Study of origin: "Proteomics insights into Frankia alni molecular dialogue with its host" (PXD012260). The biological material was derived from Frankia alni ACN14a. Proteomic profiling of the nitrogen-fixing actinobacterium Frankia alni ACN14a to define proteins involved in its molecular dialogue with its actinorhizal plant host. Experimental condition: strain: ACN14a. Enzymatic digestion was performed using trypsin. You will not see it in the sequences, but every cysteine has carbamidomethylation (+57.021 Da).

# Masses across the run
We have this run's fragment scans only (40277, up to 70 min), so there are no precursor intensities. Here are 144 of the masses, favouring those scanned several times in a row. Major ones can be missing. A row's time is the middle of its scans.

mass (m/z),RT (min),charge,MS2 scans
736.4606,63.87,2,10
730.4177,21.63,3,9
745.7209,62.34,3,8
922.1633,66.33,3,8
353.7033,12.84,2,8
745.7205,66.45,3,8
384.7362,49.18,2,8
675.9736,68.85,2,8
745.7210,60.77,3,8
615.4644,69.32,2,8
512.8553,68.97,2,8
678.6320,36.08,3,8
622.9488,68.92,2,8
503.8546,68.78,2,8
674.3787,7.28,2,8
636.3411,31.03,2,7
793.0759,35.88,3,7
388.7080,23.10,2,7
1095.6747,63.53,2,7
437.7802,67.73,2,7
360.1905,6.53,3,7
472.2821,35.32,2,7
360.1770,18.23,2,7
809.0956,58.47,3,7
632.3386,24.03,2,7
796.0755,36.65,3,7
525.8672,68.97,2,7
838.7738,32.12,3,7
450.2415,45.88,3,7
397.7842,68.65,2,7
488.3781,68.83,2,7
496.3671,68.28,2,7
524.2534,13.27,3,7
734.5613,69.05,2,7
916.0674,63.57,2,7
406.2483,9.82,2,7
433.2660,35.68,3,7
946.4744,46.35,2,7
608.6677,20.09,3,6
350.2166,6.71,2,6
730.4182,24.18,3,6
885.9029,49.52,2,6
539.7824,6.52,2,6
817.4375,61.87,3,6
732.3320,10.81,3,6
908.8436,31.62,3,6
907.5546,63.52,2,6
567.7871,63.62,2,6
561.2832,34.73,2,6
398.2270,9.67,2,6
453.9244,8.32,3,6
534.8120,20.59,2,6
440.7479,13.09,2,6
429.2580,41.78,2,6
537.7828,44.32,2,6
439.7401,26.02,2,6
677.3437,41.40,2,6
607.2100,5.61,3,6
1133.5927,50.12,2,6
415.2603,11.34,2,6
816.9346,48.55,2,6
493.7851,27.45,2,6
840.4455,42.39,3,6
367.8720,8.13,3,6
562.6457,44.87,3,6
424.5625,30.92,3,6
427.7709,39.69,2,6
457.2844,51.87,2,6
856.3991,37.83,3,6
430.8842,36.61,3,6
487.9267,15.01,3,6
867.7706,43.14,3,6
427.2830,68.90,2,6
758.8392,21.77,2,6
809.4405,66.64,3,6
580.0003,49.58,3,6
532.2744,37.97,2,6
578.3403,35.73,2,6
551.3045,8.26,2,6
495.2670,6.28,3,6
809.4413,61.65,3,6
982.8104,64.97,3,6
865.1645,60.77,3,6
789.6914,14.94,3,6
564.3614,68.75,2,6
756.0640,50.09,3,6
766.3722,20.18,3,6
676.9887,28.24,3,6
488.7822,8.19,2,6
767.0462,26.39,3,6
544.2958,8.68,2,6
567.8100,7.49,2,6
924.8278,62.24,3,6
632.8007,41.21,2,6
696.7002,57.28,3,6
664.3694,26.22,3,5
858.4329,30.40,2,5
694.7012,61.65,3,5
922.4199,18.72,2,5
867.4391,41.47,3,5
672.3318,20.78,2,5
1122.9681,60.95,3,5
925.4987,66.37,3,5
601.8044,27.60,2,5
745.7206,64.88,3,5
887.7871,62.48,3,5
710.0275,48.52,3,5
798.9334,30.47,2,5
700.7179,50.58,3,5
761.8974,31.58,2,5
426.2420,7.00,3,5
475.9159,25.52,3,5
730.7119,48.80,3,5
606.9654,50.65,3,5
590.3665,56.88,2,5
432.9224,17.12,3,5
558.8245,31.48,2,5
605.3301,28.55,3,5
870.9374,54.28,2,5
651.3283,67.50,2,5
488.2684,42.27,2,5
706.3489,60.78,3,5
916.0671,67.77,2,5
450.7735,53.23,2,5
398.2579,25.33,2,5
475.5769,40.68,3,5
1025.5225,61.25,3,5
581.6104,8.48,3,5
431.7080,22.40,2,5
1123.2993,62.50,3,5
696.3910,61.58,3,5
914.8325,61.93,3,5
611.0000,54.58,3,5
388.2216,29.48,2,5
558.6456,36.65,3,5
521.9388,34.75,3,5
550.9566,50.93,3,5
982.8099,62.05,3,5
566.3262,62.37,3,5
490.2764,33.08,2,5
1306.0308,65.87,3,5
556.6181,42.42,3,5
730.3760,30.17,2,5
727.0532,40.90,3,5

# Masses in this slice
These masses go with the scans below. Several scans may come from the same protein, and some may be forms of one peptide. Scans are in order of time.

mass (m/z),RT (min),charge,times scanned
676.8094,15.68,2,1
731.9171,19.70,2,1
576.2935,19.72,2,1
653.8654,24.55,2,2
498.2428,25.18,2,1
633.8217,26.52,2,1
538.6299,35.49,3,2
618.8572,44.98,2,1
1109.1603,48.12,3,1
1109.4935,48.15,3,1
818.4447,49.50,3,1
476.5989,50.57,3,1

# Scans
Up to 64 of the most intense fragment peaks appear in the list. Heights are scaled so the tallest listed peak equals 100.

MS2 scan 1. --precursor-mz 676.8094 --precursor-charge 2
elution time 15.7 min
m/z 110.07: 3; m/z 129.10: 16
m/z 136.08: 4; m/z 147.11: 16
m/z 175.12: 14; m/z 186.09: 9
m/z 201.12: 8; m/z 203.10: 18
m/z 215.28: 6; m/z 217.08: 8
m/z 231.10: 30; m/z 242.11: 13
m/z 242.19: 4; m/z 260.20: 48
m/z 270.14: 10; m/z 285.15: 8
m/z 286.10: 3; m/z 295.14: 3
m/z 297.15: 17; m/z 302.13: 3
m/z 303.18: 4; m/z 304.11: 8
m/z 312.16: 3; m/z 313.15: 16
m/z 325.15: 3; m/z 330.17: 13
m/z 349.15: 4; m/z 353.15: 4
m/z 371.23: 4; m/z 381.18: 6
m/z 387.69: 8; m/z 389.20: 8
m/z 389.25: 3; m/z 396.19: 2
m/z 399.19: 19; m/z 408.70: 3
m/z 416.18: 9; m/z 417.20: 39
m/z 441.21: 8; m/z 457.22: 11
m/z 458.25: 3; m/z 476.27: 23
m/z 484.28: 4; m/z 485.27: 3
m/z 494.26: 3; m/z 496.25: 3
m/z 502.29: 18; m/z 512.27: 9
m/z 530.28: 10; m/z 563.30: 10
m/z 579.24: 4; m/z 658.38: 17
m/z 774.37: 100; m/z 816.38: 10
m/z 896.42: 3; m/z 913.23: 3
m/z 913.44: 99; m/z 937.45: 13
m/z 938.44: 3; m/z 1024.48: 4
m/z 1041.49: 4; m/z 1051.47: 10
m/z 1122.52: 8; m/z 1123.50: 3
Marked peaks: imm. Y = 136.08 | y1 = 175.12 | a2 = 203.10 | b2 = 231.10 | b3 = 302.13 | y2 = 303.18 | y7^2 = 387.69 | b4 = 416.18 | b5 = 579.24 | y7 = 774.37 | y8 = 937.45 | y9 = 1051.47 | y10 = 1122.52
Top candidate: TEANYPTGSEQR (prob. 99%)
From: DUF4234 domain-containing protein (FRAAL4469, Q0RHB9)
Probable co-eluting peptide: SGPAQPPQDATER (2+), giving b3 = 242.11 | b4 = 313.15 | b5 = 441.21 | y7 = 816.38 | y8 = 913.44 | y9 = 1041.49

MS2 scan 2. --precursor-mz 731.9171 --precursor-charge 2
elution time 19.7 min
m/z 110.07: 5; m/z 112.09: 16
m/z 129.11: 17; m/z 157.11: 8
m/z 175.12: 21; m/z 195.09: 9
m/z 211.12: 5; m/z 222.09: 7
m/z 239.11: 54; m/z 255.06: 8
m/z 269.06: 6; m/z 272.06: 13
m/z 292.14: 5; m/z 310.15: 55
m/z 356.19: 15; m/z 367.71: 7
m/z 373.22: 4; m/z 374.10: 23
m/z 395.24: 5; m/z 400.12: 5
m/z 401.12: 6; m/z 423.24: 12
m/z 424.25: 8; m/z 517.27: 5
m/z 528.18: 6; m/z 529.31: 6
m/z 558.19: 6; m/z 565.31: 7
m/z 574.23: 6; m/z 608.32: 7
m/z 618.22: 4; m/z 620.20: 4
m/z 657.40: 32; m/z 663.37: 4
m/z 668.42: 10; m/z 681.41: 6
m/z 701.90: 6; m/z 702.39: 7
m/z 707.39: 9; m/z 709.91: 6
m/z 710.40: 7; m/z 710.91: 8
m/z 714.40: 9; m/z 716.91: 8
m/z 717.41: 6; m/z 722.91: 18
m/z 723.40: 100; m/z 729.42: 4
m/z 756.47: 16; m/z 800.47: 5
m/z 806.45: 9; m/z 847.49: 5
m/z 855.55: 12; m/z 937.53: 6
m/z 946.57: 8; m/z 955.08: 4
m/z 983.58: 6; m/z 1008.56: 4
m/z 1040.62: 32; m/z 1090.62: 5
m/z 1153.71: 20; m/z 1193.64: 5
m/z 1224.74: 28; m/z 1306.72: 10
Marked peaks: imm. H = 110.07 | imm. R-NH3 = 112.09 | a1 = 129.11 | y1-H2O = 157.11 | y1 = 175.12 | y3-NH3 = 356.19 | b7^2 = 367.71 | y3 = 373.22 | b8^2 = 424.25 | y5 = 517.27 | b6 = 663.37 | precursor-H2O^2 = 722.91 | precursor-NH3^2 = 723.40 | y7 = 729.42 | y8 = 800.47 | b8 = 847.49 | y9 = 937.53 | b9 = 946.57 | y10 = 1008.56 | b11 = 1090.62 | y12 = 1193.64 | y13 = 1306.72
Top candidate: RLNAAHALVGSPTR (prob. 99%)
From: DUF4234 domain-containing protein (FRAAL4469, Q0RHB9)

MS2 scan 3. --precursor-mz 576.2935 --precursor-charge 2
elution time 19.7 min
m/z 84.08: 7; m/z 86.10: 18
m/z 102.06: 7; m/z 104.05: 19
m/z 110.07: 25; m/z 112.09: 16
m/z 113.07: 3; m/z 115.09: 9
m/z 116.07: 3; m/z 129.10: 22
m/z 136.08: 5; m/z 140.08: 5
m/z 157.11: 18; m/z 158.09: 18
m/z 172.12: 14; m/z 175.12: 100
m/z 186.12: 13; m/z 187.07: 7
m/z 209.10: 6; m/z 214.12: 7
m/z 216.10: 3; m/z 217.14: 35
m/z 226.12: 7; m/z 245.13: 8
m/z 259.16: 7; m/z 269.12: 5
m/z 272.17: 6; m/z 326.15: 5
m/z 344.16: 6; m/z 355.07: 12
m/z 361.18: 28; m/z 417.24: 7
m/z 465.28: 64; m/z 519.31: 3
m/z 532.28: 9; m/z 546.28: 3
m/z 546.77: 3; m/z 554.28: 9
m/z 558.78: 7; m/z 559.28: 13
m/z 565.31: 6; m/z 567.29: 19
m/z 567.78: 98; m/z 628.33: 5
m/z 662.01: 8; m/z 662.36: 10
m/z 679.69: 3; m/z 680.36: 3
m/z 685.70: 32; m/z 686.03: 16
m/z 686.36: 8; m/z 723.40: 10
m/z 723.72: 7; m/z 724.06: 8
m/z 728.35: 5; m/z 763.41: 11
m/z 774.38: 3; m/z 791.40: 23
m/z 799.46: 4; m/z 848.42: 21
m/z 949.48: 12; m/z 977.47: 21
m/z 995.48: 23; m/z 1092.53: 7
Marked peaks: imm. L/I = 86.10 | imm. E = 102.06 | imm. R-NH3 = 112.09 | y1-H2O = 157.11 | y1-NH3 = 158.09 | y1 = 175.12 | int(EG) = 187.07 | y3-NH3 = 344.16 | y3 = 361.18 | precursor-H2O^2 = 567.29 | precursor-NH3^2 = 567.78 | b6 = 662.36 | a7 = 763.41 | b7-NH3 = 774.38 | b7 = 791.40 | b8 = 848.42 | a9 = 949.48 | b9 = 977.47 | y9 = 995.48
Top candidate: RFGTLSEGER (prob. 99%)
From: ABC transporter ATP-binding protein (FRAAL5692, Q0RDZ2)

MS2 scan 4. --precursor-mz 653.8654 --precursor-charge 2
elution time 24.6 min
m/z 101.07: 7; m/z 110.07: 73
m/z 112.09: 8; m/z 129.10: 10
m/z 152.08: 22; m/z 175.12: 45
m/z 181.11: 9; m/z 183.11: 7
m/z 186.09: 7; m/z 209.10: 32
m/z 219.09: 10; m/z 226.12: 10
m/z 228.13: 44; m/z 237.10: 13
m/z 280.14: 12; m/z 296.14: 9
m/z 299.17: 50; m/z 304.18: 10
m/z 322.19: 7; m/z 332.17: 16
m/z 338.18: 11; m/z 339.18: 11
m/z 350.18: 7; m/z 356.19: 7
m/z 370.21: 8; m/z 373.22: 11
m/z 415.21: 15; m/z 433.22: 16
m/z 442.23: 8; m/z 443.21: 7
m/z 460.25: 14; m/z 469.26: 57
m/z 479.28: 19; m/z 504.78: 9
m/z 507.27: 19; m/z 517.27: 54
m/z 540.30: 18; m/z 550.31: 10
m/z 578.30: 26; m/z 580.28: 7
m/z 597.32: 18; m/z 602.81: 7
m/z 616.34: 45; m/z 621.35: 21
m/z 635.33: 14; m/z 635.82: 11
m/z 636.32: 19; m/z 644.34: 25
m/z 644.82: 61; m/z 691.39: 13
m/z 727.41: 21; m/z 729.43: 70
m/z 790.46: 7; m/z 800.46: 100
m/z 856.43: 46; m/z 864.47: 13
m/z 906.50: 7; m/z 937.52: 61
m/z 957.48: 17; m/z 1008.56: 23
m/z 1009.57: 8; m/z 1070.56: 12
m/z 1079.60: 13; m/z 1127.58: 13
Compared with scan 2, this peptide measures about 156.10 Da lighter. Shared peaks include that scan's y1, y3, y5, y7, y8, y9 and y10. Shifted by that mass: that scan's b6 to 507.27 (b5 here), b8 to 691.39 (b7 here), b9 to 790.46 (b8 here).
Marked peaks: imm. H = 110.07 | imm. R-NH3 = 112.09 | y1 = 175.12 | int(AH-CO) = 181.11 | int(NA) = 186.09 | int(AH) = 209.10 | b2 = 228.13 | int(AAH) = 280.14 | b3 = 299.17 | int(HAL) = 322.19 | y3-NH3 = 356.19 | b4 = 370.21 | y3 = 373.22 | y4 = 460.25 | y9^2 = 469.26 | a5 = 479.28 | y10^2 = 504.78 | b5 = 507.27 | y5 = 517.27 | y11^2 = 540.30 | a6 = 550.31 | b6 = 578.30 | y12^2 = 597.32 | y6 = 616.34 | b7 = 691.39 | y7 = 729.43 | b8 = 790.46 | y8 = 800.46 | y9 = 937.52 | y10 = 1008.56 | y11 = 1079.60
Top candidate: LNAAHALVGSPTR (prob. 99%)
From: DUF4234 domain-containing protein (FRAAL4469, Q0RHB9)
Probable co-eluting peptide: GTHFHPGELVGR (2+), giving b3 = 296.14 | b4 = 443.21 | y7 = 727.41 | y8 = 864.47

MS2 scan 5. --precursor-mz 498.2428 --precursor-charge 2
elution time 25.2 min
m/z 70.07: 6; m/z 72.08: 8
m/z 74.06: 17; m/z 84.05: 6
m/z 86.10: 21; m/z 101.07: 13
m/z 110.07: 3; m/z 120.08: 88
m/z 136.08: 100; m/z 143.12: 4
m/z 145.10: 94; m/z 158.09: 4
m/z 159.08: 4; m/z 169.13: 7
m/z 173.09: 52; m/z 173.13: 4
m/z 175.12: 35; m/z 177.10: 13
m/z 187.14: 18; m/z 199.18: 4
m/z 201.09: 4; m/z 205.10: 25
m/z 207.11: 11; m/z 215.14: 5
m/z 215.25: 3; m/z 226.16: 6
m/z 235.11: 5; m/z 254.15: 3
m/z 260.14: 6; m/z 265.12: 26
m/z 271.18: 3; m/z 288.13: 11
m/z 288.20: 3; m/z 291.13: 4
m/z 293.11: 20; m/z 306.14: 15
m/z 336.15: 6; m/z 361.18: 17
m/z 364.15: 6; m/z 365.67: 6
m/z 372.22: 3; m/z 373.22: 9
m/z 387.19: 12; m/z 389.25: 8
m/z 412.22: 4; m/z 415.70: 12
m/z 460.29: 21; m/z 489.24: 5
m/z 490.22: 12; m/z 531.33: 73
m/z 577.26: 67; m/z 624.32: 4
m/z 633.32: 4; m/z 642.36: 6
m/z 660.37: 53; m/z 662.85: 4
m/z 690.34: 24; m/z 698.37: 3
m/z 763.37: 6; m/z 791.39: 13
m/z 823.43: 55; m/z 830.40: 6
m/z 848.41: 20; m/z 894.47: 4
Marked peaks: imm. T = 74.06 | imm. E-H2O = 84.05 | imm. L/I = 86.10 | imm. F = 120.08 | y1-NH3 = 158.09 | y1 = 175.12 | a2 = 177.10 | b2 = 205.10 | b3-H2O = 288.13 | b3 = 306.14 | y3 = 361.18 | y7-H2O^2 = 387.19 | y8-H2O^2 = 415.70 | y4 = 490.22 | y5 = 577.26 | y6 = 690.34 | y7 = 791.39 | y8-H2O = 830.40 | y8 = 848.41
Top candidate: FGTLSEGER (prob. 99%)
From: ABC transporter ATP-binding protein (FRAAL5692, Q0RDZ2)
Probable co-eluting peptide: TAYEAATLR (2+), giving b2 = 173.09 | y2 = 288.20 | b3 = 336.15 | y3 = 389.25 | y4 = 460.29 | y5 = 531.33 | y6 = 660.37 | y7 = 823.43 | y8 = 894.47

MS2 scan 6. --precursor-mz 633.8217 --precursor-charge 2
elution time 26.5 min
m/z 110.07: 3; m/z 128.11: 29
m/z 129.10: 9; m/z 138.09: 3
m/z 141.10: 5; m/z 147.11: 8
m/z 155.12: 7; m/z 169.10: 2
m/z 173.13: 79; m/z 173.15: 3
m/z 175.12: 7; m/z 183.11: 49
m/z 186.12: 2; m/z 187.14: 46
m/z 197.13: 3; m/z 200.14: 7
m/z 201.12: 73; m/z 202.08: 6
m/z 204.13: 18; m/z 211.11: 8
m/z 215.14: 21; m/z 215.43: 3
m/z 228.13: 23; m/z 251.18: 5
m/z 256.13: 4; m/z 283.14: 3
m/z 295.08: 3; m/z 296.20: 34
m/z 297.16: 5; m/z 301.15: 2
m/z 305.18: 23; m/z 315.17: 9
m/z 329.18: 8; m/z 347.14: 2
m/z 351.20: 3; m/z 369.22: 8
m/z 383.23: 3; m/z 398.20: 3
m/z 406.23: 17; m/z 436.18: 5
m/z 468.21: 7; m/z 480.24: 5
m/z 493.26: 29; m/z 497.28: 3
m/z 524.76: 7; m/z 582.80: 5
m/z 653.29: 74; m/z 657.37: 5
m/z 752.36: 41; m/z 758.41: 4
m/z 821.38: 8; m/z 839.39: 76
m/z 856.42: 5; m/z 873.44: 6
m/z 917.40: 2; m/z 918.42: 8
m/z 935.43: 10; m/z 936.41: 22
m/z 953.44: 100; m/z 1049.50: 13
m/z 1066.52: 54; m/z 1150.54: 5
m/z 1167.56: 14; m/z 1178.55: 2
Marked peaks: y1-H2O = 129.10 | y1 = 147.11 | a2 = 173.13 | b2-H2O = 183.11 | y2-H2O = 186.12 | int(TL-CO) = 187.14 | int(TL-H2O) = 197.13 | int(LN-CO) = 200.14 | b2 = 201.12 | int(NS) = 202.08 | y2 = 204.13 | int(TL) = 215.14 | int(LN) = 228.13 | int(NSV-H2O) = 283.14 | b3-H2O = 296.20 | int(LNS-H2O) = 297.16 | int(NSV) = 301.15 | y3 = 305.18 | int(LNS) = 315.17 | int(TLN) = 329.18 | int(SVC) = 347.14 | y4 = 406.23 | y9-H2O^2 = 468.21 | y5 = 493.26 | b5-H2O = 497.28 | y10-H2O^2 = 524.76 | y6 = 653.29 | y7 = 752.36 | y8-H2O = 821.38 | y8 = 839.39 | y9-H2O = 935.43 | y9-NH3 = 936.41 | y9 = 953.44 | y10-NH3 = 1049.50 | y10 = 1066.52 | y11-NH3 = 1150.54 | y11 = 1167.56
Top candidate: VTLNSVCSTTGK (prob. 99%)
From: DUF4352 domain-containing protein (FRAAL5104, Q0RFJ9)

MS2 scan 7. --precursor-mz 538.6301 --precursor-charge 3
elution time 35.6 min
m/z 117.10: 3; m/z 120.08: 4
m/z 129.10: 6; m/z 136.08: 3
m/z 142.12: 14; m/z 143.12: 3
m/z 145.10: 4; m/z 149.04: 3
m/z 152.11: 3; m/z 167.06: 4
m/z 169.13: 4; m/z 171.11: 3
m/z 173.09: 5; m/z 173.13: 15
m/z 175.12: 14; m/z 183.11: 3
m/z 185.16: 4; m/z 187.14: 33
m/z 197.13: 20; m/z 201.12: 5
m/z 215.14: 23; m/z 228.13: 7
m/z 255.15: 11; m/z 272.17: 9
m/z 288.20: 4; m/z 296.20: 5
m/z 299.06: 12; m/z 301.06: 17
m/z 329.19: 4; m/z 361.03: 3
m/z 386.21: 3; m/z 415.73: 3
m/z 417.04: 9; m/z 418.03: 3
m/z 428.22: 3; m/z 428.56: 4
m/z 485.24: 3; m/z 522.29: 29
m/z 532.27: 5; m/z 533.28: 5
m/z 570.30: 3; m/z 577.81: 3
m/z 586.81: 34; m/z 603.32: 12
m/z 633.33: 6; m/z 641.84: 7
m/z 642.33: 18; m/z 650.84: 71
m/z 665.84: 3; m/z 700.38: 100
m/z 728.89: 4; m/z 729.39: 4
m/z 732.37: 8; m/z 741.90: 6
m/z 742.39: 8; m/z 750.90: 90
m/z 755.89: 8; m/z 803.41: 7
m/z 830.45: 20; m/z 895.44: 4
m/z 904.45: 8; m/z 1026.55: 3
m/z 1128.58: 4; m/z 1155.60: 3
Marked peaks: imm. F = 120.08 | int(TV-CO) = 173.13 | y1 = 175.12 | int(TV-H2O) = 183.11 | a2 = 187.14 | b2-H2O = 197.13 | int(TV) = 201.12 | b2 = 215.14 | int(VQ) = 228.13 | y2-NH3 = 255.15 | y2 = 272.17 | b3-H2O = 296.20 | y3 = 386.21 | y7^2 = 415.73 | y9^2 = 522.29 | y4 = 533.28 | y10-H2O^2 = 577.81 | y10^2 = 586.81 | y11-H2O^2 = 641.84 | y11-NH3^2 = 642.33 | y11^2 = 650.84 | y12^2 = 700.38 | y13-H2O^2 = 741.90 | y13-NH3^2 = 742.39 | y13^2 = 750.90 | y7 = 830.45 | y9-NH3 = 1026.55 | y10-NH3 = 1155.60
Top candidate: ITVQEGRPSIFNPR (prob. 99%)
From: OB domain-containing protein (FRAAL2082, Q0RP04)

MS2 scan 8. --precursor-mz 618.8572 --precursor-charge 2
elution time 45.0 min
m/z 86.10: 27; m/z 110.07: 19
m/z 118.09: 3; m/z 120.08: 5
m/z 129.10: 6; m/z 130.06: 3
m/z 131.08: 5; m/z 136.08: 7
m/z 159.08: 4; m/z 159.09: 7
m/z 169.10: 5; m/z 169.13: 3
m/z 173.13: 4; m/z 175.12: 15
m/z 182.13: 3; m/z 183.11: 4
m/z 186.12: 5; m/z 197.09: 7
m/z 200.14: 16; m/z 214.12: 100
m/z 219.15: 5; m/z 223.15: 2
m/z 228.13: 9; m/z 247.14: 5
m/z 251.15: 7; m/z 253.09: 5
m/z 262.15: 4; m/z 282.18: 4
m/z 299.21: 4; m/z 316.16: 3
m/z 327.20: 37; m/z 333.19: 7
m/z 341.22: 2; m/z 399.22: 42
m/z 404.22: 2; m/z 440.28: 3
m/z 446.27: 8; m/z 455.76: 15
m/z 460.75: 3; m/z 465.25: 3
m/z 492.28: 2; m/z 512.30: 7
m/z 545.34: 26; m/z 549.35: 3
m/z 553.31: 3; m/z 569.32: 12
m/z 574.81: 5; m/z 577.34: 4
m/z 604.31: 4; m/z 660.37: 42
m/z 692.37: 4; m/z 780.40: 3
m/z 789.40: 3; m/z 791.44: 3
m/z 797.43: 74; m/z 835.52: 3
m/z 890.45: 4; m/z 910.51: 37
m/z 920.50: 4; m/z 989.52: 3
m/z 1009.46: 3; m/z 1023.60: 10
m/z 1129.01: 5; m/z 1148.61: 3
Marked peaks: imm. L/I = 86.10 | imm. H = 110.07 | int(AS-CO) = 131.08 | int(AS) = 159.08 | y1 = 175.12 | a2 = 186.12 | b2-NH3 = 197.09 | int(NI-CO) = 200.14 | b2 = 214.12 | int(LH-CO) = 223.15 | int(NI) = 228.13 | int(LH) = 251.15 | int(HD) = 253.09 | y2 = 262.15 | a3 = 299.21 | y3-NH3 = 316.16 | b3 = 327.20 | y3 = 333.19 | int(NIL) = 341.22 | y7^2 = 399.22 | b4 = 440.28 | y4 = 446.27 | y8^2 = 455.76 | int(LHDV) = 465.25 | y9^2 = 512.30 | y5 = 545.34 | a5 = 549.35 | y10^2 = 569.32 | b5 = 577.34 | y6 = 660.37 | b6 = 692.37 | y7-NH3 = 780.40 | b7 = 791.44 | y7 = 797.43 | y8 = 910.51 | y9 = 1023.60
Top candidate: VNILHDVLASR (prob. 99%)
From: DUF4234 domain-containing protein (FRAAL4469, Q0RHB9)

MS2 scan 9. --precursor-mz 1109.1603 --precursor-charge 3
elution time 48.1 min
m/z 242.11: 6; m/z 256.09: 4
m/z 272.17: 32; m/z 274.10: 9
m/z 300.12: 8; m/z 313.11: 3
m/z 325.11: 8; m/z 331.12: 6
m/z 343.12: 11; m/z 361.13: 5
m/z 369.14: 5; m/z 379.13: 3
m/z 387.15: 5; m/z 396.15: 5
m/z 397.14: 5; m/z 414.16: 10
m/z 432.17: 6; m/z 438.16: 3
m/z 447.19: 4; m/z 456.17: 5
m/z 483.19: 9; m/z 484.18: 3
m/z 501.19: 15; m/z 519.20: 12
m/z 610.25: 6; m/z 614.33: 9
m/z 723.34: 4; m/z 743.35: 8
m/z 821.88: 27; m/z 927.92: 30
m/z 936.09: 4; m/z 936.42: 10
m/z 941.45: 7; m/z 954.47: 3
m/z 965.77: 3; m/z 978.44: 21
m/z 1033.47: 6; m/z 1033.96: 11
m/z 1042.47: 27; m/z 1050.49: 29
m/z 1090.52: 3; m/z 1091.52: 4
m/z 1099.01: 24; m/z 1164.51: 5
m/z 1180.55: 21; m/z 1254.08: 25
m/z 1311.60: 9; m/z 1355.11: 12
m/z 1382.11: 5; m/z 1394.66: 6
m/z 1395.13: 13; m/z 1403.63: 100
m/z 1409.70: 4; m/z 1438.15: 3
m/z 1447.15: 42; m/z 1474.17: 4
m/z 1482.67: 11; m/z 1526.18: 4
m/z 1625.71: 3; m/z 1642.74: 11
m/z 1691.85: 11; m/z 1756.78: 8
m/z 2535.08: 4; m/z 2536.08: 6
Marked peaks: b3-H2O = 256.09 | y2 = 272.17 | b3 = 274.10 | int(PSD) = 300.12 | b4-H2O = 343.12 | b4 = 361.13 | int(SPSD) = 387.15 | b5-H2O = 414.16 | b5 = 432.17 | int(PSDF) = 447.19 | b6-H2O = 501.19 | b6 = 519.20 | int(PSDFY) = 610.25 | y5 = 614.33 | int(PSDFYI) = 723.34 | y14^2 = 821.88 | y16^2 = 927.92 | y17^2 = 978.44 | y9-NH3 = 1033.47 | y18-NH3^2 = 1033.96 | y18^2 = 1042.47 | y9 = 1050.49 | y19^2 = 1099.01 | y20^2 = 1180.55 | y21^2 = 1254.08 | y22^2 = 1311.60 | y23^2 = 1355.11 | y24-NH3^2 = 1395.13 | y24^2 = 1403.63 | y25-H2O^2 = 1438.15 | y25^2 = 1447.15 | y26-NH3^2 = 1474.17 | y26^2 = 1482.67 | y27^2 = 1526.18 | y14-NH3 = 1625.71 | y14 = 1642.74
Top candidate: GDTSASPSDFYIQTPDGTRYDGSYENVEPR picked at isotope +1 (prob. 99%)
From: DUF4352 domain-containing protein (FRAAL5104, Q0RFJ9)

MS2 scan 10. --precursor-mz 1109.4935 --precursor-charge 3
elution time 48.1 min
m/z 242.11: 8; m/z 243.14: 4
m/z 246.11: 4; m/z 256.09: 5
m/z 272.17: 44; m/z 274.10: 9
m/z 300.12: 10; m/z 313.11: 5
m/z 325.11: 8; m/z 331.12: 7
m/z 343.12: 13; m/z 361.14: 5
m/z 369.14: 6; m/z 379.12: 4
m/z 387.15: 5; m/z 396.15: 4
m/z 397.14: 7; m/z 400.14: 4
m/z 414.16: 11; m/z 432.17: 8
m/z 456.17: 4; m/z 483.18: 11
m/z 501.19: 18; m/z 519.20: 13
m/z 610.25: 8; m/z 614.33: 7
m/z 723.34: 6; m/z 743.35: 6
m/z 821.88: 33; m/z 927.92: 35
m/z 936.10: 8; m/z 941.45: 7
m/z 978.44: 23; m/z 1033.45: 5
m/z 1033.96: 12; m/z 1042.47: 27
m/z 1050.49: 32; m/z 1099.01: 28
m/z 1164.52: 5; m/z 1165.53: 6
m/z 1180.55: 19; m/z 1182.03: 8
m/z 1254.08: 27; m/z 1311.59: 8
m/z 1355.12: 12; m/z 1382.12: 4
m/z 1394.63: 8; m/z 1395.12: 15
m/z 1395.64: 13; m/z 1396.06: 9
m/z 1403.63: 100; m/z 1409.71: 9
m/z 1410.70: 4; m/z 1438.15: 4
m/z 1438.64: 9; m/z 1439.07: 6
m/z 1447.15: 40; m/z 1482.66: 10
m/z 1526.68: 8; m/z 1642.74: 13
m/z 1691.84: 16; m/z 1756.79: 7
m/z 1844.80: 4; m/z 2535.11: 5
Marked peaks: a3 = 246.11 | b3-H2O = 256.09 | y2 = 272.17 | b3 = 274.10 | int(PSD) = 300.12 | b4-H2O = 343.12 | b4 = 361.14 | int(SPSD) = 387.15 | b5-H2O = 414.16 | b5 = 432.17 | b6-H2O = 501.19 | b6 = 519.20 | int(PSDFY) = 610.25 | y5 = 614.33 | int(PSDFYI) = 723.34 | y14^2 = 821.88 | y16^2 = 927.92 | y17^2 = 978.44 | y9-NH3 = 1033.45 | y18-NH3^2 = 1033.96 | y18^2 = 1042.47 | y9 = 1050.49 | y19^2 = 1099.01 | y20^2 = 1180.55 | y21^2 = 1254.08 | y22^2 = 1311.59 | y23^2 = 1355.12 | y24-H2O^2 = 1394.63 | y24-NH3^2 = 1395.12 | y24^2 = 1403.63 | y25-H2O^2 = 1438.15 | y25-NH3^2 = 1438.64 | y25^2 = 1447.15 | y26^2 = 1482.66 | y14 = 1642.74
Top candidate: GDTSASPSDFYIQTPDGTRYDGSYENVEPR picked at isotope +2 (prob. 99%)
From: DUF4352 domain-containing protein (FRAAL5104, Q0RFJ9)

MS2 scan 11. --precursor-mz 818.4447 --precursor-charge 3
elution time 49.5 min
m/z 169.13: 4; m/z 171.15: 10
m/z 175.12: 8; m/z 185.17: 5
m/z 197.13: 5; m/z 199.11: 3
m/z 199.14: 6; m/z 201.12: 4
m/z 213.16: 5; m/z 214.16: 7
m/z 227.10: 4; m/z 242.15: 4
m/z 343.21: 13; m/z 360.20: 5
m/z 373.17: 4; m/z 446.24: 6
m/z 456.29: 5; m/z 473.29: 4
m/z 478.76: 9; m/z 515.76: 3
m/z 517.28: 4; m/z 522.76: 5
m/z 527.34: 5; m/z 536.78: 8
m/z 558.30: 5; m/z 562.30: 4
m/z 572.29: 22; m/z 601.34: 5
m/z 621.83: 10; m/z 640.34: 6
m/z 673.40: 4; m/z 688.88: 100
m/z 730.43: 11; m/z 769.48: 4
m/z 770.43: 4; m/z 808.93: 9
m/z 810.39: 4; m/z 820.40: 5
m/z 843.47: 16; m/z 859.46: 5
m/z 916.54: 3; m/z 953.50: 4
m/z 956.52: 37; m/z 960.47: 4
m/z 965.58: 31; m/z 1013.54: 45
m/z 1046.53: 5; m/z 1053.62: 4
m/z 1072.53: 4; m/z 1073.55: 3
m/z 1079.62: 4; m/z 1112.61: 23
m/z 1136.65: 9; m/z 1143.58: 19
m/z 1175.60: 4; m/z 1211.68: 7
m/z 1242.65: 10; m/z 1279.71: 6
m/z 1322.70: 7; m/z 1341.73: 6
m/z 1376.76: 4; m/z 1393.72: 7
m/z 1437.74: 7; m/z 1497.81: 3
Marked peaks: y1 = 175.12 | int(LGA) = 242.15 | y4 = 360.20 | y5 = 473.29 | y10^2 = 478.76 | b11^2 = 536.78 | b12^2 = 572.29 | b13^2 = 621.83 | y7 = 673.40 | y8 = 730.43 | y9 = 859.46 | y10 = 956.52 | y11 = 1013.54 | b11 = 1072.53 | y12 = 1112.61 | b12 = 1143.58 | y13 = 1211.68 | b13 = 1242.65 | b14 = 1341.73 | b16 = 1497.81
Top candidate: LAPEHGDVPVGAVVVGPEGTVLGAGR (prob. 90%)
From: tRNA-specific adenosine deaminase (tadA, Q0RSZ4)

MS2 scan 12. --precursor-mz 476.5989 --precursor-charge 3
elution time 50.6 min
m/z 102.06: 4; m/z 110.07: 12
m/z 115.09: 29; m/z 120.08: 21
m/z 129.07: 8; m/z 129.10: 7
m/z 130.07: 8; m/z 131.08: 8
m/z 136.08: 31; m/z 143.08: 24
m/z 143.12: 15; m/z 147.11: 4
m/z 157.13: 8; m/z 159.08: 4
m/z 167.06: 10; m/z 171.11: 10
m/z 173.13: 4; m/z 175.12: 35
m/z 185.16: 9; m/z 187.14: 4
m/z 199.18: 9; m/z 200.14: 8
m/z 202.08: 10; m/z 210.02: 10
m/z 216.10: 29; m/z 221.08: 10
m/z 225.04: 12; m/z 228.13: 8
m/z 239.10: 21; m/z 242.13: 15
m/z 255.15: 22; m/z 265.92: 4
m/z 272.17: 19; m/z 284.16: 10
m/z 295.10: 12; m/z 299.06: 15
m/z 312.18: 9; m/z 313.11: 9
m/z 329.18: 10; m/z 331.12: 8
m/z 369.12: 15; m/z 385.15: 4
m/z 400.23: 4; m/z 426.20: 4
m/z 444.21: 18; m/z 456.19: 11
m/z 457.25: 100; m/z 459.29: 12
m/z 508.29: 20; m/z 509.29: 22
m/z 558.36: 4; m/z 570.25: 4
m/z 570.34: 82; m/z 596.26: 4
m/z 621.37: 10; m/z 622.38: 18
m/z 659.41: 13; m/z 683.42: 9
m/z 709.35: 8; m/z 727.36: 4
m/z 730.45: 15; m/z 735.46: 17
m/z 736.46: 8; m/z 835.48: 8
Marked peaks: imm. E = 102.06 | y1 = 175.12 | a2 = 200.14 | b2 = 228.13 | y2-NH3 = 255.15 | y2 = 272.17 | int(NSE-H2O) = 313.11 | int(NSE) = 331.12 | y3 = 400.23 | b4-H2O = 426.20 | b4 = 444.21 | y4 = 457.25 | y5 = 570.34 | y6 = 683.42 | b7-H2O = 727.36
Top candidate: INSELSTILGQPR (prob. 99%)
From: DUF4234 domain-containing protein (FRAAL4469, Q0RHB9)

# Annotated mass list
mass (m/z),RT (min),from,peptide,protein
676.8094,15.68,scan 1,TEANYPTGSEQR,DUF4234 domain-containing protein (Q0RHB9)
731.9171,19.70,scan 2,RLNAAHALVGSPTR,DUF4234 domain-containing protein (Q0RHB9)
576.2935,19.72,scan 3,RFGTLSEGER,ABC transporter ATP-binding protein (Q0RDZ2)
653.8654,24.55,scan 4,LNAAHALVGSPTR,DUF4234 domain-containing protein (Q0RHB9)
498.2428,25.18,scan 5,FGTLSEGER,ABC transporter ATP-binding protein (Q0RDZ2)
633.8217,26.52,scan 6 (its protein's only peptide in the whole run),VTLNSVCSTTGK,DUF4352 domain-containing protein (Q0RFJ9) (rests on one peptide)
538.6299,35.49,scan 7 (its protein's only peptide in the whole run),ITVQEGRPSIFNPR,OB domain-containing protein (Q0RP04) (rests on one peptide)
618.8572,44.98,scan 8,VNILHDVLASR,DUF4234 domain-containing protein (Q0RHB9)
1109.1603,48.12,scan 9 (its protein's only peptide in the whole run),GDTSASPSDFYIQTPDGTRYDGSYENVEPR picked at isotope +1,DUF4352 domain-containing protein (Q0RFJ9) (rests on one peptide)
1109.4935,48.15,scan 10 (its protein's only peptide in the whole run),GDTSASPSDFYIQTPDGTRYDGSYENVEPR picked at isotope +2,DUF4352 domain-containing protein (Q0RFJ9) (rests on one peptide)
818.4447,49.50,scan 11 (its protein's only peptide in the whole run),LAPEHGDVPVGAVVVGPEGTVLGAGR,tadA (rests on one peptide)
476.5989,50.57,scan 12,INSELSTILGQPR,DUF4234 domain-containing protein (Q0RHB9)

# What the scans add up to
- Scans 1, 2, 4, 8 and 12: 5 peptides of DUF4234 domain-containing protein (FRAAL4469, Q0RHB9). These scans cover residues 2-13, 79-91, 116-129 and 154-164 of its 170 residues.
- Scans 3 and 5: 2 peptides of ABC transporter ATP-binding protein (FRAAL5692, Q0RDZ2). These scans cover residues 162-171 of its 295 residues.
- Scans 6, 9 and 10: 2 peptides of DUF4352 domain-containing protein (FRAAL5104, Q0RFJ9). These scans cover residues 376-387 and 412-441 of its 483 residues.